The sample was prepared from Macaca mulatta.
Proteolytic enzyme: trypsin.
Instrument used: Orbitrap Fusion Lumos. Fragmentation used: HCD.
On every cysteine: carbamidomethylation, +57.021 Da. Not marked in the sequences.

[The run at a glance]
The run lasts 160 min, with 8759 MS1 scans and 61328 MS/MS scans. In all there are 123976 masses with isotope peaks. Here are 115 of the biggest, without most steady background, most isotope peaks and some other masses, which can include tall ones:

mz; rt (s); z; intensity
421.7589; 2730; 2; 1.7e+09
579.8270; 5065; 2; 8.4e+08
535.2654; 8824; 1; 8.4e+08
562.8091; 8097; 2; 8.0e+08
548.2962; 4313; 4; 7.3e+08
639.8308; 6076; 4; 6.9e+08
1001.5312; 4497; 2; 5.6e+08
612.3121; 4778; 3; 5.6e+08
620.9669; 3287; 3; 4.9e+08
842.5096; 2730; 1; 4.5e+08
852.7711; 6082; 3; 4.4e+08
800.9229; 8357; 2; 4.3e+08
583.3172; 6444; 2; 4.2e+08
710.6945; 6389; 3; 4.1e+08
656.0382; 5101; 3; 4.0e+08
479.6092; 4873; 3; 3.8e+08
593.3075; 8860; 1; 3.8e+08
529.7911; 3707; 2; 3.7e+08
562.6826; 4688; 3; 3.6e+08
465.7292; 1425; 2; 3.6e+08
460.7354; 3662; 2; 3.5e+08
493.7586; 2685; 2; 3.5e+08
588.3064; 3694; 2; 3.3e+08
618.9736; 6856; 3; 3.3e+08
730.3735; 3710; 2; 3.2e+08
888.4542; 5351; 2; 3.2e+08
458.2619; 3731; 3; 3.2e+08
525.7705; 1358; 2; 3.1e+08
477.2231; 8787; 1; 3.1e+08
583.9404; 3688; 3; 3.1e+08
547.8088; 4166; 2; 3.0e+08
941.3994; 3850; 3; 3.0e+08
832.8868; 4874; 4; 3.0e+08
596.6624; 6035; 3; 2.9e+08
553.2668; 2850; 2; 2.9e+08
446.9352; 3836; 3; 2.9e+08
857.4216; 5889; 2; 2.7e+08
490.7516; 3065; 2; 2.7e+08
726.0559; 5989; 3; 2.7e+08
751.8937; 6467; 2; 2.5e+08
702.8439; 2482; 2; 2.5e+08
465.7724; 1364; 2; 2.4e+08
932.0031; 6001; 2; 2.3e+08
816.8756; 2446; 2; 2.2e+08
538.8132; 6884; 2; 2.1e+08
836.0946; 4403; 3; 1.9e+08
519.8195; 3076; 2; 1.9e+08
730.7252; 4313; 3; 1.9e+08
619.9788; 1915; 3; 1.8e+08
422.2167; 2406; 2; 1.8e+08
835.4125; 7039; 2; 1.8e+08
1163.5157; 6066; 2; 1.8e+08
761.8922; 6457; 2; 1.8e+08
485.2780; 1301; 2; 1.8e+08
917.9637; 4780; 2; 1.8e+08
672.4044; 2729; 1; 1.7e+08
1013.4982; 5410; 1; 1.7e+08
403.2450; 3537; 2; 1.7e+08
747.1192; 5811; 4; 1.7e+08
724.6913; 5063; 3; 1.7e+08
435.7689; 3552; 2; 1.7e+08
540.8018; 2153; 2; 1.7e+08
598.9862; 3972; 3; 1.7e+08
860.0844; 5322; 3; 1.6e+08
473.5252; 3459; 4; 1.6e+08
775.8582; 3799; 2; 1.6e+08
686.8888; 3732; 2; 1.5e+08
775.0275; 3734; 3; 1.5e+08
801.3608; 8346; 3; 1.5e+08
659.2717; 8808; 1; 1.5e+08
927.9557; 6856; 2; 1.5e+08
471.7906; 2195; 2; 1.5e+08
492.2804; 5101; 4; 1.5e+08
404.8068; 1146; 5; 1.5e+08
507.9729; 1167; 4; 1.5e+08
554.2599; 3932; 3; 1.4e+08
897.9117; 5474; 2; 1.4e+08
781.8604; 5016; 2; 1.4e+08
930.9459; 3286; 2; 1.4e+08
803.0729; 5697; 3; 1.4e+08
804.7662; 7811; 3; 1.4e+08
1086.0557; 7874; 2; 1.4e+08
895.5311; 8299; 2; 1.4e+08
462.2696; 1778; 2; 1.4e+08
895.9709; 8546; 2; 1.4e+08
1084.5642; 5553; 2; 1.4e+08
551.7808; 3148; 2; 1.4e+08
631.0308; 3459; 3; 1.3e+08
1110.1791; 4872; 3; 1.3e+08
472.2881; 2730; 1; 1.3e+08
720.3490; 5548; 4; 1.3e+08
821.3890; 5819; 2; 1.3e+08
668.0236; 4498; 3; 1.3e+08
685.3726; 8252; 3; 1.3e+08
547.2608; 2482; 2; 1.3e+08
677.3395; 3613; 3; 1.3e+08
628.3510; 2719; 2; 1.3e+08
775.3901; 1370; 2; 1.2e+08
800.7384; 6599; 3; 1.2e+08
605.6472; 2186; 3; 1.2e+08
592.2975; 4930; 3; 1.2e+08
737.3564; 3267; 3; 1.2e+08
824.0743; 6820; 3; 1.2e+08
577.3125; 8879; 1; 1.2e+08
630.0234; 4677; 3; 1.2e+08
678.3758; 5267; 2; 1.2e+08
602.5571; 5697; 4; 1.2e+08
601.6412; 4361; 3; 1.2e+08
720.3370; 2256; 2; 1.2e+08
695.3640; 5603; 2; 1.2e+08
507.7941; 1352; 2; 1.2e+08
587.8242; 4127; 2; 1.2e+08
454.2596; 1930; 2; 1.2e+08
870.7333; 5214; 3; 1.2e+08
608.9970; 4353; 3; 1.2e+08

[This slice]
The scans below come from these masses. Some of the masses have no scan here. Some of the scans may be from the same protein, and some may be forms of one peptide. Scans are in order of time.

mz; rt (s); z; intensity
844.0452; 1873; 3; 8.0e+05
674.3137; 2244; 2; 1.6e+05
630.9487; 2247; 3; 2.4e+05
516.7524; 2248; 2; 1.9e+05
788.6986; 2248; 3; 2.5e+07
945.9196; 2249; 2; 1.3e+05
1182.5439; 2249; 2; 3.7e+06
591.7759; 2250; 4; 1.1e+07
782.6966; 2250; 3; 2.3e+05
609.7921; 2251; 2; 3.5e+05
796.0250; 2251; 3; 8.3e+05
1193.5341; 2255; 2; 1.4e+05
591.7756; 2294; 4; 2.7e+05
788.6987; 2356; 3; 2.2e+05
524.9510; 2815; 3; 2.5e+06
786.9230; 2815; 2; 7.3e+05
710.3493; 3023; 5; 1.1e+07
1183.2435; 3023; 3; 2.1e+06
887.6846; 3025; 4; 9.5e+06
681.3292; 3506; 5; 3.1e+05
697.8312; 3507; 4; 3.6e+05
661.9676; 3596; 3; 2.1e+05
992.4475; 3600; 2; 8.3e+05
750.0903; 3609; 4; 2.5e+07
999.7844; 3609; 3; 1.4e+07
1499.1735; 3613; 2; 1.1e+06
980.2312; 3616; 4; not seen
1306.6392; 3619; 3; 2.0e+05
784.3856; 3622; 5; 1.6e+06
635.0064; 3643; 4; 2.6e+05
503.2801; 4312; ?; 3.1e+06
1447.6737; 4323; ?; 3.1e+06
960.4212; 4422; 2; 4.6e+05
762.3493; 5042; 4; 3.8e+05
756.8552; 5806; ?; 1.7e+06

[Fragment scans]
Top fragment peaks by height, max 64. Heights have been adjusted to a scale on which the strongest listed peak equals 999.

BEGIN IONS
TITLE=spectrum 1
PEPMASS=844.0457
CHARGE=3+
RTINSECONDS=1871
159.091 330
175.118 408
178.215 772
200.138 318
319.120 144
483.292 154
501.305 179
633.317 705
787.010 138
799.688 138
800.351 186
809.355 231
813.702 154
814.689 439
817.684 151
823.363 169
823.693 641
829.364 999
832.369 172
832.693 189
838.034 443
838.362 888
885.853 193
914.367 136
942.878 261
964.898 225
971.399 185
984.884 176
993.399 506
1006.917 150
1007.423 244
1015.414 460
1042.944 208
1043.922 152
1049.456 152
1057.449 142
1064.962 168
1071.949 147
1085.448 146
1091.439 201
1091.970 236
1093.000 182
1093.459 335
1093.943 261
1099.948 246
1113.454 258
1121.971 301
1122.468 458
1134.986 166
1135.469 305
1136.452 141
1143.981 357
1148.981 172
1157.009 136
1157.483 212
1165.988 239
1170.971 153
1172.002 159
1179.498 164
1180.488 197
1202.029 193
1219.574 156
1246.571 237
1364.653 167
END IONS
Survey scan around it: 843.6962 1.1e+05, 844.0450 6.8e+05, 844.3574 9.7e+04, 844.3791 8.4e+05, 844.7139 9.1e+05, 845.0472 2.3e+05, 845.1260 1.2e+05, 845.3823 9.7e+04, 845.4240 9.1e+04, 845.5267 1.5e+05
Peptide: KATTVTGTPCQEWAAQEPHSHR with a calcium ion in place of two protons (+37.947 Da); the site is not settled, tentative
Source protein: Plasminogen (PLG, P12545), if the peptide is right
Fragment matches: 838.362 is precursor-NH3+++, 633.317 is y_5, 1015.414 is y_17++, 838.034 is precursor-H2O+++, 175.118 is y_1, 159.091 is immonium W, 200.138 is b_2, 1165.988 is y_20++, 964.898 is y_16++, 1157.483 is y_20-NH3++, 885.853 is y_14++, 501.305 is b_5, 1064.962 is y_18++, 483.292 is b_5-H2O, 1057.449 is b_19-H2O++

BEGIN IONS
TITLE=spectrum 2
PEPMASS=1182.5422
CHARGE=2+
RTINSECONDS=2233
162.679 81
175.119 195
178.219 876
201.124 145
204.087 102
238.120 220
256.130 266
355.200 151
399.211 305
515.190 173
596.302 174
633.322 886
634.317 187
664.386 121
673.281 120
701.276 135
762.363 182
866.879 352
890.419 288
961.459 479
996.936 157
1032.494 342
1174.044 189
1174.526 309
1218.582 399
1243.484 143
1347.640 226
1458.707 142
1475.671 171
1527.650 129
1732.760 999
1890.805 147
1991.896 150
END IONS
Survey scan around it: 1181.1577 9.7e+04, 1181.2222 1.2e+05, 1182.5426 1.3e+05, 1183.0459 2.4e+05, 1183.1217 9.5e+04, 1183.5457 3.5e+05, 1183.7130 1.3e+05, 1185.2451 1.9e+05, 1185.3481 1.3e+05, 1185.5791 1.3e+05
Peptide: ATTVTGTPCQEWAAQEPHSHR, confident
Source protein: Plasminogen (PLG, P12545)
Fragment matches: 1732.760 is y_14, 633.322 is y_5, 961.459 is y_8, 1218.582 is y_10, 866.879 is y_14++, 1032.494 is y_9, 399.211 is y_3, 890.419 is y_7, 256.130 is b_3-H2O, 1347.640 is y_11, 175.119 is y_1, 1174.044 is precursor-NH3++, 762.363 is y_6, 515.190 is internal PCQE, 1475.671 is y_12, 355.200 is b_4-H2O, 1991.896 is y_17, 1890.805 is y_16, 201.124 is internal TV, 701.276 is internal PCQEW

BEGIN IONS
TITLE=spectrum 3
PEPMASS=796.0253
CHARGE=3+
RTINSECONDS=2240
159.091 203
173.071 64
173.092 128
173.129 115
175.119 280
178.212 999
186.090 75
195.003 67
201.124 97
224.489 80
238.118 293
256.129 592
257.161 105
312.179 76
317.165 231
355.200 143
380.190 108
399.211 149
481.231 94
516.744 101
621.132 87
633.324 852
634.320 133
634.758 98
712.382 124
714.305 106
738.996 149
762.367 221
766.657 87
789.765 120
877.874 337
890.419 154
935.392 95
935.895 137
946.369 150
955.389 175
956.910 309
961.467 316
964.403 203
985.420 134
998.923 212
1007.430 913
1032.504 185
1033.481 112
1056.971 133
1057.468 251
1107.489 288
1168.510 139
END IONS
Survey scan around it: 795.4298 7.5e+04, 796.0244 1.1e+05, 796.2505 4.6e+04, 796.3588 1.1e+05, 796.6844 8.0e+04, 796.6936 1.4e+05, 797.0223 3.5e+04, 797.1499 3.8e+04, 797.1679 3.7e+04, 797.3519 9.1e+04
Against scan 2, the neutral mass is about 21.98 Da heavier. Shared peaks include scan 2's y_1, y_3, y_5, y_6, y_7, y_8 and y_9. Shifted by that mass, divided by the ion's charge: scan 2's y_14++ to 877.874.
Peptide: ATTVTGTPCQEWAAQEPHSHR, carrying a sodium ion in place of a proton (+21.982 Da) at an undetermined site, fairly confident
Source protein: Plasminogen (PLG, P12545)
Fragment matches: 1007.430 is y_17++, 633.324 is y_5, 256.129 is b_3-H2O, 877.874 is y_14++, 961.467 is y_8, 956.910 is y_16++, 1107.489 is y_19++, 175.119 is y_1, 1057.468 is y_18++ isotope, 317.165 is y_5++, 762.367 is y_6, 998.923 is y_17-NH3++, 159.091 is immonium W, 1032.504 is y_9, 890.419 is y_7, 399.211 is y_3, 355.200 is b_4-H2O, 1168.510 is b_11, 985.420 is b_18-H2O++, 1056.971 is y_18++, 173.092 is b_2, 173.129 is internal TV-CO, 516.744 is y_9++, 201.124 is internal TV, 481.231 is y_8++, 312.179 is y_2

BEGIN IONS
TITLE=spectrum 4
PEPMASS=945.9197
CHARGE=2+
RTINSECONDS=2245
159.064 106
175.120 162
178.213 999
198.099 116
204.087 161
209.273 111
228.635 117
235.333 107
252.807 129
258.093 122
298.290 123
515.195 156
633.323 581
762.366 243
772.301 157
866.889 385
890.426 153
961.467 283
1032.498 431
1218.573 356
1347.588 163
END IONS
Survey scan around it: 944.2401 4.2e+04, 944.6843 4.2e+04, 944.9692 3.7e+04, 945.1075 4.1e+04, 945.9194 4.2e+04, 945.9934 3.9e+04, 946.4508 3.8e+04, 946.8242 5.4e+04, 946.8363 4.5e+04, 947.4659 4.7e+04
Against scan 2, the neutral mass is about 473.24 Da lighter. The two peak together, so the shorter may have broken off the longer in the ion source. The peaks in common include scan 2's y_1, y_5, y_6, y_7, y_8, y_9, y_10 and y_14++.
Peptide: GTPCQEWAAQEPHSHR, confident
Source protein: Plasminogen (PLG, P12545)
Fragment matches: 633.323 is y_5, 1032.498 is y_9, 866.889 is y_14++, 1218.573 is y_10, 961.467 is y_8, 762.366 is y_6, 175.120 is y_1, 515.195 is internal PCQE, 890.426 is y_7, 258.093 is internal PC

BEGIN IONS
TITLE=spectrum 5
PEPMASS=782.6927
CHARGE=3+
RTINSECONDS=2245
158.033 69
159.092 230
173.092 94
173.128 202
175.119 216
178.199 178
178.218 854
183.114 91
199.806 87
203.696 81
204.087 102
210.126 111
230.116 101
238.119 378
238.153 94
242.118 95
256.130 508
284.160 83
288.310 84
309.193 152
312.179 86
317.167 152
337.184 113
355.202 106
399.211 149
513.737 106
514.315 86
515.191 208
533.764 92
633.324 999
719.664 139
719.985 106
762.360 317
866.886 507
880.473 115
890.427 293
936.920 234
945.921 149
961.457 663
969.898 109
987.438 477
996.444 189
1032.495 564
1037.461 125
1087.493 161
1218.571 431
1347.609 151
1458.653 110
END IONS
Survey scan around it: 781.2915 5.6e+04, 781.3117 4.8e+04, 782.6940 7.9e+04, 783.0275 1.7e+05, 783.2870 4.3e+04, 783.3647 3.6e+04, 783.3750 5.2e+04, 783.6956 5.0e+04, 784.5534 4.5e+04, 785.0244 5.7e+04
Compared with scan 2, the neutral mass is about 18.01 Da lighter. The peaks in common include scan 2's y_3, y_5, y_6, y_7, y_8, y_9, y_10 and y_14++.
Peptide: ATT(-h2o)VTGTPCQEWAAQEPHSHR, leaning
Source protein: Plasminogen (PLG, P12545), if the peptide is right
Fragment matches: 633.324 is y_5, 961.457 is y_8, 1032.495 is y_9, 256.130 is b_3, 866.886 is y_14++, 987.438 is y_17-H2O++, 1218.571 is y_10, 238.119 is b_3-H2O, 762.360 is y_6, 890.427 is y_7, 936.920 is y_16-H2O++, 159.092 is immonium W, 175.119 is y_1, 515.191 is internal PCQE, 996.444 is y_17++, 1087.493 is y_19++, 317.167 is y_5++, 1347.609 is y_11, 945.921 is y_16++, 399.211 is y_3, 1037.461 is y_18-NH3++, 337.184 is b_4-H2O, 1458.653 is y_12-NH3, 355.202 is b_4, 173.092 is b_2, 183.114 is internal T(-h2o)V, 312.179 is y_2, 284.160 is internal TT(-h2o)V

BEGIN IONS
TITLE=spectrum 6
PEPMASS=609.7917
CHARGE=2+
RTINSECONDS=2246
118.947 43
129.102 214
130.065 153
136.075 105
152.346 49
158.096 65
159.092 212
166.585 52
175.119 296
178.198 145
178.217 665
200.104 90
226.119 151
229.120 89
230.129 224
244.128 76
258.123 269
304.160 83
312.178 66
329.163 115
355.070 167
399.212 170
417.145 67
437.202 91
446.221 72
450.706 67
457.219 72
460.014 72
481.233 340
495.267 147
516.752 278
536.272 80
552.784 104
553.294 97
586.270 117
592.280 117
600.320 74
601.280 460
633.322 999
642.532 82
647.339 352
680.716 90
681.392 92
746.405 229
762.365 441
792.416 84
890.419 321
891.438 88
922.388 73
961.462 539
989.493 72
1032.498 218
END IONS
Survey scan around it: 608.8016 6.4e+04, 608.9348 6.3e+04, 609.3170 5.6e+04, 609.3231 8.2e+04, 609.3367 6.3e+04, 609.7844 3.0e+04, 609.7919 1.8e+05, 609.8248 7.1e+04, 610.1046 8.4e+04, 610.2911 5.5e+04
Compared with scan 4, this peptide measures about 672.26 Da lighter. The two peak together, so the shorter may have broken off the longer in the ion source. Recurring here: that scan's y_1, y_5, y_6, y_7, y_8 and y_9.
Peptide: WAAQEPHSHR, confident
Source protein: Plasminogen (PLG, P12545)
Fragment matches: 633.322 is y_5, 961.462 is y_8, 601.280 is precursor-NH3++, 762.365 is y_6, 481.233 is y_8++, 890.419 is y_7, 175.119 is y_1, 516.752 is y_9++, 258.123 is b_2, 230.129 is a_2, 1032.498 is y_9, 159.092 is immonium W, 399.212 is y_3, 586.270 is b_5, 329.163 is b_3, 437.202 is y_7-NH3++, 200.104 is internal AQ, 536.272 is y_4, 457.219 is b_4, 312.178 is y_2

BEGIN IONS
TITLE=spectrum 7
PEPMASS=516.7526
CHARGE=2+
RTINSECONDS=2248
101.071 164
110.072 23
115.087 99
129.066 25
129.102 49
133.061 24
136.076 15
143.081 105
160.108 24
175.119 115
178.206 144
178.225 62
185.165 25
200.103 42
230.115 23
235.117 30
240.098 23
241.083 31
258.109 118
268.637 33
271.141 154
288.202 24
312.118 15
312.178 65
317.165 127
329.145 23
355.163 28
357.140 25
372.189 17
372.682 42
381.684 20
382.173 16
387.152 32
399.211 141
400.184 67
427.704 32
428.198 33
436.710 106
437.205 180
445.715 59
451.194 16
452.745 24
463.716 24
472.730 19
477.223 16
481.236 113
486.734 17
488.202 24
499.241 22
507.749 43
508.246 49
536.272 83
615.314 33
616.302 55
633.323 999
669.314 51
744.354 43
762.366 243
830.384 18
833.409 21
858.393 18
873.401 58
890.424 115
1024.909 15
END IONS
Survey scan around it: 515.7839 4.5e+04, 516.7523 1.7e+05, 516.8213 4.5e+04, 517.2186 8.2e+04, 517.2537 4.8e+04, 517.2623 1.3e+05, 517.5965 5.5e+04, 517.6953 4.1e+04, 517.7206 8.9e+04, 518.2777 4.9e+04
Compared with scan 6, the neutral mass is about 186.08 Da lighter. The peaks in common include that scan's y_1, y_2, y_3, y_4, y_5, y_6, y_7 and y_8++. Moved by the same mass: that scan's b_3 to 143.081 (b_2 here), b_4 to 271.141 (b_3 here), b_5 to 400.184 (b_4 here).
Peptide: AAQEPHSHR, confident
Source protein: Plasminogen (PLG, P12545)
Fragment matches: 633.323 is y_5, 762.366 is y_6, 437.205 is y_7-NH3++, 101.071 is immonium Q, 271.141 is b_3, 399.211 is y_3, 317.165 is y_5++, 258.109 is internal QE, 175.119 is y_1, 890.424 is y_7, 481.236 is y_8++, 436.710 is y_7-H2O++, 143.081 is b_2, 115.087 is a_2, 536.272 is y_4, 400.184 is b_4, 312.178 is y_2, 445.715 is y_7++, 873.401 is y_7-NH3, 616.302 is y_5-NH3, 744.354 is y_6-H2O, 507.749 is precursor-H2O++, 372.682 is y_6-H2O++, 200.103 is internal AQ, 615.314 is y_5-H2O, 268.637 is y_4++, 355.163 is internal QEP, 240.098 is internal QE-H2O, 110.072 is immonium H, 329.145 is internal AQE, 230.115 is internal QE-CO, 381.684 is y_6++, 858.393 is b_8, 372.189 is a_4, 382.173 is b_4-H2O, 451.194 is internal EPHS

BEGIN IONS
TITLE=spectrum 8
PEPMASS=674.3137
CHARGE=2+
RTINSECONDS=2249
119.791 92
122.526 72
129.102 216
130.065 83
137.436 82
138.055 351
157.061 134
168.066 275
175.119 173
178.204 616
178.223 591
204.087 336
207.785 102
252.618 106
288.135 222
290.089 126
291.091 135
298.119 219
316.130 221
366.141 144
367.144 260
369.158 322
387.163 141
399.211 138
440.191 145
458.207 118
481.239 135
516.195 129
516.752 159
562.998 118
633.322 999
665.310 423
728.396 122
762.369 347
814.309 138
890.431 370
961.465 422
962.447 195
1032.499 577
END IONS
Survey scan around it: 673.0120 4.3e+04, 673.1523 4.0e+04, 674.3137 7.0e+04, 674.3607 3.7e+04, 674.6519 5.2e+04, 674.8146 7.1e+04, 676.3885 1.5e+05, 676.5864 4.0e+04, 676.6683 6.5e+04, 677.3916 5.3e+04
Against scan 6, the neutral mass is about 129.04 Da heavier. Recurring here: that scan's y_3, y_5, y_6, y_7, y_8, y_8++, y_9 and y_9++. Shifted by that mass: scan 6's b_2 to 387.163 (b_3 here), b_3 to 458.207 (b_4 here).
Peptide: EWAAQEPHSHR, confident
Source protein: Plasminogen (PLG, P12545)
Fragment matches: 633.322 is y_5, 1032.499 is y_9, 665.310 is precursor-H2O++, 961.465 is y_8, 890.431 is y_7, 762.369 is y_6, 369.158 is b_3-H2O, 288.135 is a_2, 316.130 is b_2, 298.119 is b_2-H2O, 175.119 is y_1, 516.752 is y_9++, 440.191 is b_4-H2O, 387.163 is b_3, 399.211 is y_3, 481.239 is y_8++, 458.207 is b_4

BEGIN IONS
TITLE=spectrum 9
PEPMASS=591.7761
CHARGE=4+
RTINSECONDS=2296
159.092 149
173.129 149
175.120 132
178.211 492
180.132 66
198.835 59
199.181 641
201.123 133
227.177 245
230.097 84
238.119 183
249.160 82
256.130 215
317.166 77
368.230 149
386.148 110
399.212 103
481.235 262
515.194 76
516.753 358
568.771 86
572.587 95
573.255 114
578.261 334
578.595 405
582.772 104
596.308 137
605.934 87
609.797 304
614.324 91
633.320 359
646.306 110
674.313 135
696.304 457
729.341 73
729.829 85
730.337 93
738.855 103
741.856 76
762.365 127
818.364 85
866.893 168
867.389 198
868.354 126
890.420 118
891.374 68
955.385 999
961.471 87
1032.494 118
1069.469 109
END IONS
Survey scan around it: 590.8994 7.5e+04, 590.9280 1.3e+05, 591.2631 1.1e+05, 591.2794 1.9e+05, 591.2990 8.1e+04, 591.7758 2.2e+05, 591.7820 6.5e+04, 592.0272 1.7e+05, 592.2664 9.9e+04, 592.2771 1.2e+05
Same neutral mass as scan 2, in a different charge state. Shared peaks include that scan's y_1, y_3, y_5, y_6, y_7, y_8, y_9 and y_14++.
Peptide: ATTVTGTPCQEWAAQEPHSHR, confident
Source protein: Plasminogen (PLG, P12545)
Fragment matches: 578.595 is y_14+++ isotope, 633.320 is y_5, 516.753 is y_9++, 578.261 is y_14+++, 609.797 is y_10++, 481.235 is y_8++, 256.130 is b_3-H2O, 867.389 is y_14++ isotope, 866.893 is y_14++, 159.092 is immonium W, 674.313 is y_11++, 175.120 is y_1, 762.365 is y_6, 1032.494 is y_9, 890.420 is y_7, 386.148 is internal PCQ, 399.212 is y_3, 730.337 is y_12-NH3++ isotope, 614.324 is b_7-H2O, 961.471 is y_8, 818.364 is y_13++, 729.829 is y_12-NH3++, 317.166 is y_5++, 515.194 is internal PCQE, 729.341 is y_12-H2O++

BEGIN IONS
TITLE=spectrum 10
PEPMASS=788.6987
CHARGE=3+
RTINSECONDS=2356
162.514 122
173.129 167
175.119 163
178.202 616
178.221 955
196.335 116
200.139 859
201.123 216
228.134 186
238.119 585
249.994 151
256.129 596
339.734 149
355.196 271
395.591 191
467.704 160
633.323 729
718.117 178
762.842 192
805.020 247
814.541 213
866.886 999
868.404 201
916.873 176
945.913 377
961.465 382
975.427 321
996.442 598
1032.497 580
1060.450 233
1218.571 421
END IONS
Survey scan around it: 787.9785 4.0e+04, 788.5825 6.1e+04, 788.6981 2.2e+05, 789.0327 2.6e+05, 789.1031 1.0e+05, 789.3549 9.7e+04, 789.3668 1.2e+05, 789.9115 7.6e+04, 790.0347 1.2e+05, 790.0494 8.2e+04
Same neutral mass as scan 9, at another charge. The peaks in common include that scan's y_1, y_5, y_8, y_9 and y_14++.
Peptide: ATTVTGTPCQEWAAQEPHSHR, fairly confident
Source protein: Plasminogen (PLG, P12545)
Fragment matches: 866.886 is y_14++, 633.323 is y_5, 996.442 is y_17++, 256.129 is b_3-H2O, 1032.497 is y_9, 1218.571 is y_10, 961.465 is y_8, 945.913 is y_16++, 355.196 is b_4-H2O, 201.123 is internal TV, 173.129 is internal TV-CO, 175.119 is y_1

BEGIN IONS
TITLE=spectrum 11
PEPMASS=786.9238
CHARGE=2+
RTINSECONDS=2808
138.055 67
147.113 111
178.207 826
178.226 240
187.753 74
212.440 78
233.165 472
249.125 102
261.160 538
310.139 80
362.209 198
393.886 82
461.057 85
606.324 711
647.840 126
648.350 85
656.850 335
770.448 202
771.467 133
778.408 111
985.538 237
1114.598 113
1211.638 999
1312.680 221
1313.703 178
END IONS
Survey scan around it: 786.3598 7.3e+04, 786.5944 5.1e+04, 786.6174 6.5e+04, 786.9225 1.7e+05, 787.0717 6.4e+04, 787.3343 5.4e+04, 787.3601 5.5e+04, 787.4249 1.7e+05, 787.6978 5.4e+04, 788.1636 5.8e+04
Peptide: IFTPETNPRAGLEK, fairly confident
Source protein: Plasminogen (PLG, P12545)
Fragment matches: 1211.638 is y_11, 606.324 is y_11++, 261.160 is b_2, 233.165 is a_2, 656.850 is y_12++, 985.538 is y_9, 1312.680 is y_12, 770.448 is y_7, 362.209 is b_3, 647.840 is y_12-H2O++, 1114.598 is y_10, 778.408 is precursor-NH3++, 147.113 is y_1, 249.125 is internal FT

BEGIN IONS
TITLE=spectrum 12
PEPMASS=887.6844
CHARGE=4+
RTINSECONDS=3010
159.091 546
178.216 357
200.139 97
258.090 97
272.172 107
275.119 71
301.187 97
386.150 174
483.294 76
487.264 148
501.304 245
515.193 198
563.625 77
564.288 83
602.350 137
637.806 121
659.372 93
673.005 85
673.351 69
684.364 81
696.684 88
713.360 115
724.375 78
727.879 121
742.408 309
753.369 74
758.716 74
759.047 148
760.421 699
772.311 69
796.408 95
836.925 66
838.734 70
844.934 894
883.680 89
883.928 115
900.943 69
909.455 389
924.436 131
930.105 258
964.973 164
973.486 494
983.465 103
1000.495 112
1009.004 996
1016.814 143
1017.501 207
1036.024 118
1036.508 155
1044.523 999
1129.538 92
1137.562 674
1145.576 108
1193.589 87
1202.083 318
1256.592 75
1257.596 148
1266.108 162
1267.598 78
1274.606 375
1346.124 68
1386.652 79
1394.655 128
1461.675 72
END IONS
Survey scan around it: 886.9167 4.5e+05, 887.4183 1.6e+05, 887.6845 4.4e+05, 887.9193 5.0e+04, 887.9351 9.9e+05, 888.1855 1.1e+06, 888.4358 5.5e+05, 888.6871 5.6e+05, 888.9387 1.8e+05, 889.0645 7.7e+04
Peptide: KATTVTGTPCQEWAAQEPHSHRIFTPETNPR, confident
Source protein: Plasminogen (PLG, P12545)
Fragment matches: 1044.523 is y_18++, 1009.004 is y_17++, 844.934 is y_14++, 760.421 is b_8, 1137.562 is y_19++, 159.091 is immonium W, 973.486 is y_16++, 909.455 is y_15++, 1274.606 is b_12, 1202.083 is y_20++, 742.408 is b_8-H2O, 930.105 is y_23+++, 501.304 is b_5, 1017.501 is b_10, 515.193 is internal PCQE, 386.150 is internal PCQ, 964.973 is y_16-NH3++, 1266.108 is y_21++, 487.264 is y_4, 759.047 is y_19+++ isotope, 602.350 is b_6, 1394.655 is y_23++, 727.879 is y_12++, 637.806 is b_12++, 713.360 is y_6, 272.172 is y_2, 258.090 is internal PC, 200.139 is b_2, 301.187 is b_3, 796.408 is y_13++, 659.372 is b_7, 696.684 is y_18+++, 673.005 is y_17+++, 684.364 is y_11++, 563.625 is y_14+++, 483.294 is b_5-H2O, 1256.592 is b_12-H2O, 758.716 is y_19+++, 772.311 is internal PCQEWA, 900.943 is y_15-NH3++, 1346.124 is y_22++

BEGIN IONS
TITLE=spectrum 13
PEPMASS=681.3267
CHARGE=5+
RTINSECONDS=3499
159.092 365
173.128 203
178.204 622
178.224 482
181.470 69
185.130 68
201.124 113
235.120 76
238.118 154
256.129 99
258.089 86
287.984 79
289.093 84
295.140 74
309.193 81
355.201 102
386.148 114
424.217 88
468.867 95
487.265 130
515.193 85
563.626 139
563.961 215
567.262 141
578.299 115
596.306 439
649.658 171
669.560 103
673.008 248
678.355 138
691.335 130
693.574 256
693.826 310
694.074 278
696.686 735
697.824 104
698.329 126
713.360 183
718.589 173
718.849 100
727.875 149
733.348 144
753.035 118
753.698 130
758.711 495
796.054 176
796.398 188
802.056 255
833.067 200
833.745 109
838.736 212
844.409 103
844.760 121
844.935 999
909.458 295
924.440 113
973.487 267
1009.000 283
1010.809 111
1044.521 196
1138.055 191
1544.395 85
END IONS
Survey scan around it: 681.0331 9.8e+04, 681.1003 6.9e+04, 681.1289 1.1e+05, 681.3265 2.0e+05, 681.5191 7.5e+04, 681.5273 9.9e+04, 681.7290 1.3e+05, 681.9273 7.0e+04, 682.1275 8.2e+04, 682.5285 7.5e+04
Peptide: ATTVTGTPCQ(-nh3)EWAAQEPHSHRIFTPETNPR, doubtful
Source protein: Plasminogen (PLG, P12545), if the peptide is right
Fragment matches: 844.935 is y_14++, 696.686 is y_18+++, 758.711 is y_19+++, 159.092 is immonium W, 909.458 is y_15++, 1009.000 is y_17++, 973.487 is y_16++, 673.008 is y_17+++, 563.961 is y_14+++ isotope, 838.736 is y_21+++, 173.128 is internal TV-CO, 1044.521 is y_18++, 796.398 is y_13++, 713.360 is y_6, 727.875 is y_12++, 563.626 is y_14+++, 487.265 is y_4, 924.440 is y_23+++, 201.124 is internal TV, 1010.809 is y_26+++, 355.201 is b_4-H2O, 256.129 is b_3-H2O, 258.089 is internal PC, 235.120 is internal PH

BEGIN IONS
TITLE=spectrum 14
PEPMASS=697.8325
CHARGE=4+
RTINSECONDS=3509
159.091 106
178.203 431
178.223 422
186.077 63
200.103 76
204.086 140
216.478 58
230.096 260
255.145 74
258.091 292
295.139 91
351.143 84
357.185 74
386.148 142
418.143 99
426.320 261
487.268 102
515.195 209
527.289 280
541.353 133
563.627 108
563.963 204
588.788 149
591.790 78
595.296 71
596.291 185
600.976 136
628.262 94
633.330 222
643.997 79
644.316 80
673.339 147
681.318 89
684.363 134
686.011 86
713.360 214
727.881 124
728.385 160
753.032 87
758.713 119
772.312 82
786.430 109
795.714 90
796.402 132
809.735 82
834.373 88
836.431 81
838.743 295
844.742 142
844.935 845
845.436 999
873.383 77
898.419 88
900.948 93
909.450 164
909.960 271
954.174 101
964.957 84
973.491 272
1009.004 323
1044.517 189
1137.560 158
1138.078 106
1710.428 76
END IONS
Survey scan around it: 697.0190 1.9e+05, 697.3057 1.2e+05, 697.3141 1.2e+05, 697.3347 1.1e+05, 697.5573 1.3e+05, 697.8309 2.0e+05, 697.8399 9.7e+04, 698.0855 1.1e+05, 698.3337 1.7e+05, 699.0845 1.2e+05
Relative to scan 12, the neutral mass is about 759.41 Da lighter. Recurring here: scan 12's y_14++, y_14+++, y_15++, y_16++, y_17++, y_18++, y_19++ and y_19+++. Moved by the same mass: that scan's b_10 to 258.091 (b_2 here), b_12 to 515.195 (b_4 here).
Peptide: PCQEWAAQEPHSHRIFTPETNPR, confident
Source protein: Plasminogen (PLG, P12545)
Fragment matches: 845.436 is y_14++ isotope, 844.935 is y_14++, 1009.004 is y_17++, 258.091 is b_2, 973.491 is y_16++, 909.960 is y_15++ isotope, 230.096 is a_2, 713.360 is y_6, 515.195 is b_4, 563.963 is y_14+++ isotope, 1044.517 is y_18++, 909.450 is y_15++, 728.385 is y_12++ isotope, 1137.560 is y_19++, 386.148 is b_3, 684.363 is y_11++, 796.402 is y_13++, 727.881 is y_12++, 758.713 is y_19+++, 563.627 is y_14+++, 159.091 is immonium W, 487.268 is y_4, 418.143 is internal CQE, 900.948 is y_15-NH3++, 964.957 is y_16-NH3++, 772.312 is b_6, 836.431 is y_14-NH3++, 200.103 is internal AQ, 357.185 is y_6++, 255.145 is y_2-NH3

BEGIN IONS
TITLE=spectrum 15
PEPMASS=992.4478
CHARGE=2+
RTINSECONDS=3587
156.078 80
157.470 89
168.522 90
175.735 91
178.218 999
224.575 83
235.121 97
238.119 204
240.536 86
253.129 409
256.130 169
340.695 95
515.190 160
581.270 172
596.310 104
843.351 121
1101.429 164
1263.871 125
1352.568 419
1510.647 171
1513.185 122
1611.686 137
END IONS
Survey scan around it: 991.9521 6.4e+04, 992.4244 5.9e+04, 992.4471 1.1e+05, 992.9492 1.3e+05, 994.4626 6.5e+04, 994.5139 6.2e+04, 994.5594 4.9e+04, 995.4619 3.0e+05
Relative to scan 2, the neutral mass is about 380.19 Da lighter. Moved by the same mass: that scan's y_5 to 253.129 (y_2 here), y_8 to 581.270 (y_5 here), y_14 to 1352.568 (y_11 here), y_16 to 1510.647 (y_13 here), y_17 to 1611.686 (y_14 here).
Peptide: ATTVTGTPCQEWAAQEPH, fairly confident
Source protein: Plasminogen (PLG, P12545)
Fragment matches: 1352.568 is y_11, 253.129 is y_2, 581.270 is y_5, 1510.647 is y_13, 256.130 is b_3-H2O, 515.190 is internal PCQE, 1611.686 is y_14, 235.121 is y_2-H2O, 156.078 is y_1

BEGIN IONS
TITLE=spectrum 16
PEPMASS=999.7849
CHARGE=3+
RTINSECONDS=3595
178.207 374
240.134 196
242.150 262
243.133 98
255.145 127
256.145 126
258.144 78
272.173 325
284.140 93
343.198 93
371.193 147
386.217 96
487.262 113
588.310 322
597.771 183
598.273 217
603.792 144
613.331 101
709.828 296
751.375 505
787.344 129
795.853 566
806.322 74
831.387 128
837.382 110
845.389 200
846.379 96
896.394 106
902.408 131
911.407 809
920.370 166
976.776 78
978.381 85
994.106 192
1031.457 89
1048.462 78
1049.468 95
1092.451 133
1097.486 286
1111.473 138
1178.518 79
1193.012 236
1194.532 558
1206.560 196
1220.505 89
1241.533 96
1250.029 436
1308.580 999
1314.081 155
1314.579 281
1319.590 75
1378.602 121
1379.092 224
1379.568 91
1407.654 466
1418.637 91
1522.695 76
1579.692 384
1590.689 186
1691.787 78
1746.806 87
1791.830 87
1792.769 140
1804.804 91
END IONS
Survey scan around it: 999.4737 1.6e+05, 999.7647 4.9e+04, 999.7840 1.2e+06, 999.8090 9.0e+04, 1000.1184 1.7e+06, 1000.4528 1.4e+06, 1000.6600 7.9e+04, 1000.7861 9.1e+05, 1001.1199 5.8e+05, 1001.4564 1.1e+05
Peptide: AGLEKNYCRNPDGDVGGPWCYTTNPR, confident
Source protein: Plasminogen (PLG, P12545)
Fragment matches: 1308.580 is y_11, 911.407 is y_7, 795.853 is b_14++, 1194.532 is y_9, 751.375 is y_6, 1407.654 is y_12, 1250.029 is y_21++, 1579.692 is y_14, 272.173 is y_2, 588.310 is y_5, 709.828 is b_12++, 1097.486 is y_8, 1314.579 is y_22++ isotope, 242.150 is b_3, 1193.012 is y_20++, 598.273 is y_9++ isotope, 845.389 is b_15++, 240.134 is internal EK-H2O, 1206.560 is b_10, 994.106 is precursor-NH3+++, 1590.689 is b_14, 597.771 is y_9++, 1314.081 is y_22++, 371.193 is b_4, 603.792 is b_10++, 1111.473 is y_19++, 902.408 is b_17++, 787.344 is b_14-NH3++, 255.145 is y_2-NH3, 256.145 is internal PW-CO, 1378.602 is y_23++, 487.262 is y_4, 896.394 is y_16++, 613.331 is b_6, 243.133 is internal LE, 1241.533 is y_21-NH3++, 386.217 is y_3, 343.198 is a_4, 284.140 is internal PW, 1418.637 is b_12, 1031.457 is y_18++, 1746.806 is b_16, 258.144 is internal EK, 1522.695 is y_13

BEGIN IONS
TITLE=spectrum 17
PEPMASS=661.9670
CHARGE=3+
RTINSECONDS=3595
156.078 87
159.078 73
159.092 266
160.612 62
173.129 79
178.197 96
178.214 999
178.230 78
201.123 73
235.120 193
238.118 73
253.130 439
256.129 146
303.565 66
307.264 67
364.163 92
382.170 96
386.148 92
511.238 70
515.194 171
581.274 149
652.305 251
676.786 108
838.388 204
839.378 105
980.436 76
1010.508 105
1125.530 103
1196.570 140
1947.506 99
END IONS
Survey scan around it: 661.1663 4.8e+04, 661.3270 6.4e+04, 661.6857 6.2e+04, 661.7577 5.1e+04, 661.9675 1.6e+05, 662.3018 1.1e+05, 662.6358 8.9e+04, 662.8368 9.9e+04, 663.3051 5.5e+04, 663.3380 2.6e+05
The same neutral mass as scan 15, at another charge and at about the same time. The peaks in common include that scan's y_1, y_2 and y_5.
Peptide: ATTVTGTPCQEWAAQEPH, fairly confident
Source protein: Plasminogen (PLG, P12545)
Fragment matches: 253.130 is y_2, 159.092 is immonium W, 652.305 is y_6, 838.388 is y_7, 235.120 is y_2-H2O, 515.194 is internal PCQE, 581.274 is y_5, 256.129 is b_3-H2O, 676.786 is y_11++, 382.170 is y_3, 364.163 is y_3-H2O, 386.148 is internal PCQ, 156.078 is y_1

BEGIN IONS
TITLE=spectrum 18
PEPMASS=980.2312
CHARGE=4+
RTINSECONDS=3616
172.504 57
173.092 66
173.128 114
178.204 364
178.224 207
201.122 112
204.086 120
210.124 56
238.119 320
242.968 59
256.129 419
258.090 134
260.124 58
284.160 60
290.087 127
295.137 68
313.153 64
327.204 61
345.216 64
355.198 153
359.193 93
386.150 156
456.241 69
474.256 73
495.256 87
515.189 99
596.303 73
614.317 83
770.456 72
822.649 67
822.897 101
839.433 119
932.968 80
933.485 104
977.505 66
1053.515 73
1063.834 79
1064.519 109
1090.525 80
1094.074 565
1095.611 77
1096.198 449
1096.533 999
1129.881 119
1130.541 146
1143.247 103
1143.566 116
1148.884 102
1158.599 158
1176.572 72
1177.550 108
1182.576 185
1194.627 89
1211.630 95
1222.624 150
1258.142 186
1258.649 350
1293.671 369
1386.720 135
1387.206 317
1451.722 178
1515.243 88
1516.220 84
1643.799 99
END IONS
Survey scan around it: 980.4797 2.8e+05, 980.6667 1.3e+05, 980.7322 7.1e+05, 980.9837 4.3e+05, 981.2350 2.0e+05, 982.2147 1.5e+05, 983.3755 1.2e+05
Compared with scan 9, the neutral mass is about 1553.82 Da heavier. Shifted by that mass, divided by the ion's charge: that scan's y_5++ to 1094.074 (y_19++ here), y_8++ to 1258.142 (y_22++ here), y_9++ to 1293.671 (y_23++ here), y_10++ to 1386.720 (y_24++ here), y_14++ to 1643.799 (y_28++ here).
Peptide: ATTVTGTPCQEWAAQEPHSHRIFTPETNPRAGLEK, fairly confident
Source protein: Plasminogen (PLG, P12545)
Fragment matches: 1096.533 is y_28+++ isotope, 1094.074 is y_19++, 1096.198 is y_28+++, 256.129 is b_3-H2O, 1293.671 is y_23++, 1258.649 is y_22++ isotope, 1258.142 is y_22++, 1182.576 is y_31+++, 1158.599 is y_20++, 386.150 is internal PCQ, 355.198 is b_4-H2O, 1222.624 is y_21++, 1386.720 is y_24++, 258.090 is internal PC, 1129.881 is y_29+++, 173.128 is internal TV-CO, 201.122 is internal TV, 933.485 is y_16++, 1148.884 is y_30+++, 515.189 is internal PCQE, 1643.799 is y_28++, 1211.630 is y_11, 359.193 is internal TVTG, 1194.627 is y_11-NH3, 1515.243 is y_26++, 614.317 is b_7-H2O, 1063.834 is y_27+++, 474.256 is b_5, 770.456 is y_7, 456.241 is b_5-H2O, 173.092 is b_2, 313.153 is internal TNP, 260.124 is internal TGT

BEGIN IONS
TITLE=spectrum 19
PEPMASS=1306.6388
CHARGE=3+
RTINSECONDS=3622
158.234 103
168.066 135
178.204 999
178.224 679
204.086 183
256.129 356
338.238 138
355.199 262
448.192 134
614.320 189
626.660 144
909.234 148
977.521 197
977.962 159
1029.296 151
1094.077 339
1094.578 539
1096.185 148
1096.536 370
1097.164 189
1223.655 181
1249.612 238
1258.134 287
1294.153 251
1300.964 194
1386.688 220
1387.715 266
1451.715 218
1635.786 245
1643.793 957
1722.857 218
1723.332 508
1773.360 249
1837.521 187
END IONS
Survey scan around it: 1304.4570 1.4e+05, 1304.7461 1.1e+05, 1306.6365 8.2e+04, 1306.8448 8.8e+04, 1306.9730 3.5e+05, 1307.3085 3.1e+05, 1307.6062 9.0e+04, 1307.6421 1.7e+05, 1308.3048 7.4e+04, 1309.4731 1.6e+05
The same neutral mass as scan 18, at another charge and at about the same time. Recurring here: scan 18's y_19++, y_22++ and y_28++.
Peptide: ATTVTGTPCQEWAAQEPHSHRIFTPETNPRAGLEK, tentative
Source protein: Plasminogen (PLG, P12545), if the peptide is right
Fragment matches: 1643.793 is y_28++, 1094.578 is y_19++ isotope, 256.129 is b_3-H2O, 1094.077 is y_19++, 1258.134 is y_22++, 355.199 is b_4-H2O, 1773.360 is y_31++, 1249.612 is y_22-NH3++, 1386.688 is y_24++, 1722.857 is y_30++, 1300.964 is precursor-NH3+++, 614.320 is b_7-H2O

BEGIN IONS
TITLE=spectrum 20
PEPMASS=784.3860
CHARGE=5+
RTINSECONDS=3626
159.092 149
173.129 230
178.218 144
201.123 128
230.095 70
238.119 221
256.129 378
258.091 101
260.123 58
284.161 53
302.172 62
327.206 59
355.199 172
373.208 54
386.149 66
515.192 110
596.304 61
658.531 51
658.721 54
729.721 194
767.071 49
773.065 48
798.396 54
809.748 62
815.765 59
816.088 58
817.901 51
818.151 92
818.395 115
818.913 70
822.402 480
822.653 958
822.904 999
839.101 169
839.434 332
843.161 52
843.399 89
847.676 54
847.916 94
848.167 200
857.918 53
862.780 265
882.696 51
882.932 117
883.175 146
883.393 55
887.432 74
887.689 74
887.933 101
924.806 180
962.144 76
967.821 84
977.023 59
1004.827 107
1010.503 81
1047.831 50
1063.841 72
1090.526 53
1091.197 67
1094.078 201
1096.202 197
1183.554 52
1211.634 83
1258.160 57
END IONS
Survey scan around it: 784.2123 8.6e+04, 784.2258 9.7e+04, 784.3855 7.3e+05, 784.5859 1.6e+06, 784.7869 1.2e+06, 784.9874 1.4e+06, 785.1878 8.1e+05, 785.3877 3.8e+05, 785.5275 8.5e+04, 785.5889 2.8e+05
Same neutral mass as scan 18, in a different charge state and at about the same time. The peaks in common include scan 18's y_11, y_19++ and y_28+++.
Peptide: ATTVTGTPCQEWAAQEPHSHRIFTPETNPRAGLEK, fairly confident
Source protein: Plasminogen (PLG, P12545)
Fragment matches: 256.129 is b_3-H2O, 839.434 is y_22+++ isotope, 862.780 is y_23+++, 1094.078 is y_19++, 1096.202 is y_28+++, 729.721 is y_19+++, 924.806 is y_24+++, 355.199 is b_4-H2O, 839.101 is y_22+++, 159.092 is immonium W, 515.192 is internal PCQE, 967.821 is y_25+++, 1211.634 is y_11, 1010.503 is y_26+++, 386.149 is internal PCQ, 302.172 is internal TTV, 977.023 is y_17++, 260.123 is internal TGT, 373.208 is b_4, 284.161 is internal TTV-H2O

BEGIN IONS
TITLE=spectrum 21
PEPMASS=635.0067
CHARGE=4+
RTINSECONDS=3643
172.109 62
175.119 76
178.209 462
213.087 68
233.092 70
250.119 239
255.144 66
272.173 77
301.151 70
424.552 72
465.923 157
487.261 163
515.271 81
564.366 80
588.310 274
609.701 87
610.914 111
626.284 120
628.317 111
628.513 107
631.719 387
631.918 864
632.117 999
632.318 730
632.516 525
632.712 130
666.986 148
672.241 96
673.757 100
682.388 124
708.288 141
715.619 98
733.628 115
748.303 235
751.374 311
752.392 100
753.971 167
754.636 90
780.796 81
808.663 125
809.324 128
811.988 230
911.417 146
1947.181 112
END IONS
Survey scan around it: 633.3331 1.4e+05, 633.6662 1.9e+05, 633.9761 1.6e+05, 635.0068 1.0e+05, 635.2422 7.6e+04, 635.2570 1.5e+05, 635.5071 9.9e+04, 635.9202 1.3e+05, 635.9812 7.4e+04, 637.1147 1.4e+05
Compared with scan 16, the neutral mass is about 460.34 Da lighter. Recurring here: scan 16's y_2, y_4, y_5 and y_6. Shifted by that mass, divided by the ion's charge: that scan's b_17++ to 672.241 (b_12++ here).
Peptide: NYCRNPDGDVGGPWCYTTNPR + a calcium ion in place of two protons (+37.947 Da) (site open), fairly confident
Source protein: Plasminogen (PLG, P12545)
Fragment matches: 751.374 is y_6, 588.310 is y_5, 250.119 is a_2, 753.971 is y_19+++, 487.261 is y_4, 708.288 is b_5, 809.324 is y_14++, 626.284 is y_10++, 672.241 is b_12++, 272.173 is y_2, 175.119 is y_1, 255.144 is y_2-NH3

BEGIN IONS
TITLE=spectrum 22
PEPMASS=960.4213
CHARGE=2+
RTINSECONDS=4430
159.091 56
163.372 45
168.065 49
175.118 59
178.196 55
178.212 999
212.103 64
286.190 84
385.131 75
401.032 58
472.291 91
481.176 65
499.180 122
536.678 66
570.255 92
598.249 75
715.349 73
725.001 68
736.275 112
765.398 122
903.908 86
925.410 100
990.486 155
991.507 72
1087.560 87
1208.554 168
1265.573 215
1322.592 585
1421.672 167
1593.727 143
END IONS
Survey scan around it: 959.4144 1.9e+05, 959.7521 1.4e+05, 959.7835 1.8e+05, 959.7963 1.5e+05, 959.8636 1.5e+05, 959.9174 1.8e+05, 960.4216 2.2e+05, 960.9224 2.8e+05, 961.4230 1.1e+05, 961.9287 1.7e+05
Peptide: NPDGDVGGPWCYTTNPR(me), leaning
Source protein: Plasminogen (PLG, P12545), if the peptide is right
Fragment matches: 1322.592 is y_11, 1265.573 is y_10, 1208.554 is y_9, 1421.672 is y_12, 1593.727 is y_14, 765.398 is y_6, 499.180 is b_5, 925.410 is y_7, 570.255 is a_6, 286.190 is y_2, 598.249 is b_6, 481.176 is b_5-H2O, 212.103 is b_2, 159.091 is immonium W

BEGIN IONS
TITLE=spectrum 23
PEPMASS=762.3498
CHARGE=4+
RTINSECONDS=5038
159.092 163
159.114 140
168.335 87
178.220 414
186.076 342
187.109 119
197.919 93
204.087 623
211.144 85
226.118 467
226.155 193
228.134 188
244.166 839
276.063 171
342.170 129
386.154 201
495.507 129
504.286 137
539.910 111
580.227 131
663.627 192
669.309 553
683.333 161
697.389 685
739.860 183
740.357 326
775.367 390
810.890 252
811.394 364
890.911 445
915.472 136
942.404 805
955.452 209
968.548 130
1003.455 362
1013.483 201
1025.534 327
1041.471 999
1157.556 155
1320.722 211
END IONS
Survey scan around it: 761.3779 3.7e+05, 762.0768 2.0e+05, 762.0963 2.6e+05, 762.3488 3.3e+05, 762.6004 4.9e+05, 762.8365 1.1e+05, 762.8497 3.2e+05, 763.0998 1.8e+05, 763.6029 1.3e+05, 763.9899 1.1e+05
Peptide: KLFDYCDVPQCAASSFDCGKPQVEPK, fairly confident
Source protein: Plasminogen (PLG, P12545)
Fragment matches: 1041.471 is b_8, 244.166 is y_2, 942.404 is b_7, 697.389 is y_6, 669.309 is y_18+++, 226.118 is internal PQ, 890.911 is y_16++, 775.367 is y_14++, 811.394 is y_15++ isotope, 1003.455 is y_18++, 740.357 is y_13++ isotope, 810.890 is y_15++, 1013.483 is a_8, 226.155 is y_2-H2O, 228.134 is internal QV, 739.860 is y_13++, 276.063 is internal CD, 1157.556 is y_10, 504.286 is b_4, 187.109 is y_3++

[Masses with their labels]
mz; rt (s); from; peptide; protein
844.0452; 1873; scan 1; KATTVTGTPCQEWAAQEPHSHR, carrying a calcium ion in place of two protons (+37.947 Da) at an undetermined site (only a guess); PLG, if the peptide is right
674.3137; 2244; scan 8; EWAAQEPHSHR; PLG
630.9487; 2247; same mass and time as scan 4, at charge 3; GTPCQEWAAQEPHSHR; PLG
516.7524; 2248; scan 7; AAQEPHSHR; PLG
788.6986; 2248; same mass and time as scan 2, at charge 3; ATTVTGTPCQEWAAQEPHSHR; PLG
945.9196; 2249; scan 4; GTPCQEWAAQEPHSHR; PLG
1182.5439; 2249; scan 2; ATTVTGTPCQEWAAQEPHSHR; PLG
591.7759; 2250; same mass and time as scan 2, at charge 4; ATTVTGTPCQEWAAQEPHSHR; PLG
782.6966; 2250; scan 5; ATT(-h2o)VTGTPCQEWAAQEPHSHR (uncertain); PLG, if the peptide is right
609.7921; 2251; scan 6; WAAQEPHSHR; PLG
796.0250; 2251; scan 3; ATTVTGTPCQEWAAQEPHSHR plus a sodium ion in place of a proton (+21.982 Da), site not determined; PLG
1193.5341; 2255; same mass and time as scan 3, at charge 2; ATTVTGTPCQEWAAQEPHSHR and a sodium ion in place of a proton (+21.982 Da), position not fixed by the fragments; PLG
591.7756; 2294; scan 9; ATTVTGTPCQEWAAQEPHSHR; PLG
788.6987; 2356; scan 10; ATTVTGTPCQEWAAQEPHSHR; PLG
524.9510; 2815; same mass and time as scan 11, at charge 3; IFTPETNPRAGLEK; PLG
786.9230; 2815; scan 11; IFTPETNPRAGLEK; PLG
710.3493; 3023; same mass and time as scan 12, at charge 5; KATTVTGTPCQEWAAQEPHSHRIFTPETNPR; PLG
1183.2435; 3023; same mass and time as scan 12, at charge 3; KATTVTGTPCQEWAAQEPHSHRIFTPETNPR; PLG
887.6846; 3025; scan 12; KATTVTGTPCQEWAAQEPHSHRIFTPETNPR; PLG
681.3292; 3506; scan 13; ATTVTGTPCQ(-nh3)EWAAQEPHSHRIFTPETNPR (only a guess); PLG, if the peptide is right
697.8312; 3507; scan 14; PCQEWAAQEPHSHRIFTPETNPR; PLG
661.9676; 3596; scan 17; ATTVTGTPCQEWAAQEPH; PLG
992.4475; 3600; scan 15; ATTVTGTPCQEWAAQEPH; PLG
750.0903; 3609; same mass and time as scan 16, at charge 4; AGLEKNYCRNPDGDVGGPWCYTTNPR; PLG
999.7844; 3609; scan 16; AGLEKNYCRNPDGDVGGPWCYTTNPR; PLG
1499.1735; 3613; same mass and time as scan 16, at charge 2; AGLEKNYCRNPDGDVGGPWCYTTNPR; PLG
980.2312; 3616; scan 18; ATTVTGTPCQEWAAQEPHSHRIFTPETNPRAGLEK; PLG
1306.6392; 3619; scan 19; ATTVTGTPCQEWAAQEPHSHRIFTPETNPRAGLEK (uncertain); PLG, if the peptide is right
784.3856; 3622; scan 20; ATTVTGTPCQEWAAQEPHSHRIFTPETNPRAGLEK; PLG
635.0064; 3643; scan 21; NYCRNPDGDVGGPWCYTTNPR with a calcium ion in place of two protons (+37.947 Da) (unlocalised); PLG
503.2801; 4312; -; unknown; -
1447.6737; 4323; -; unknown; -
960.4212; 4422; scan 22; NPDGDVGGPWCYTTNPR(me) (uncertain); PLG, if the peptide is right
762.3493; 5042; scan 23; KLFDYCDVPQCAASSFDCGKPQVEPK; PLG
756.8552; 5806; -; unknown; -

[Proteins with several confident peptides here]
- Scans 2, 3, 4, 6, 7, 8, 9, 10, 11, 12, 14, 15, 16, 17, 18, 20, 21 and 23: 13 peptides of Plasminogen (PLG, P12545). These scans cover residues 493-575 of its 810 residues. Scans 1, 5, 13, 19 and 22 may belong here too.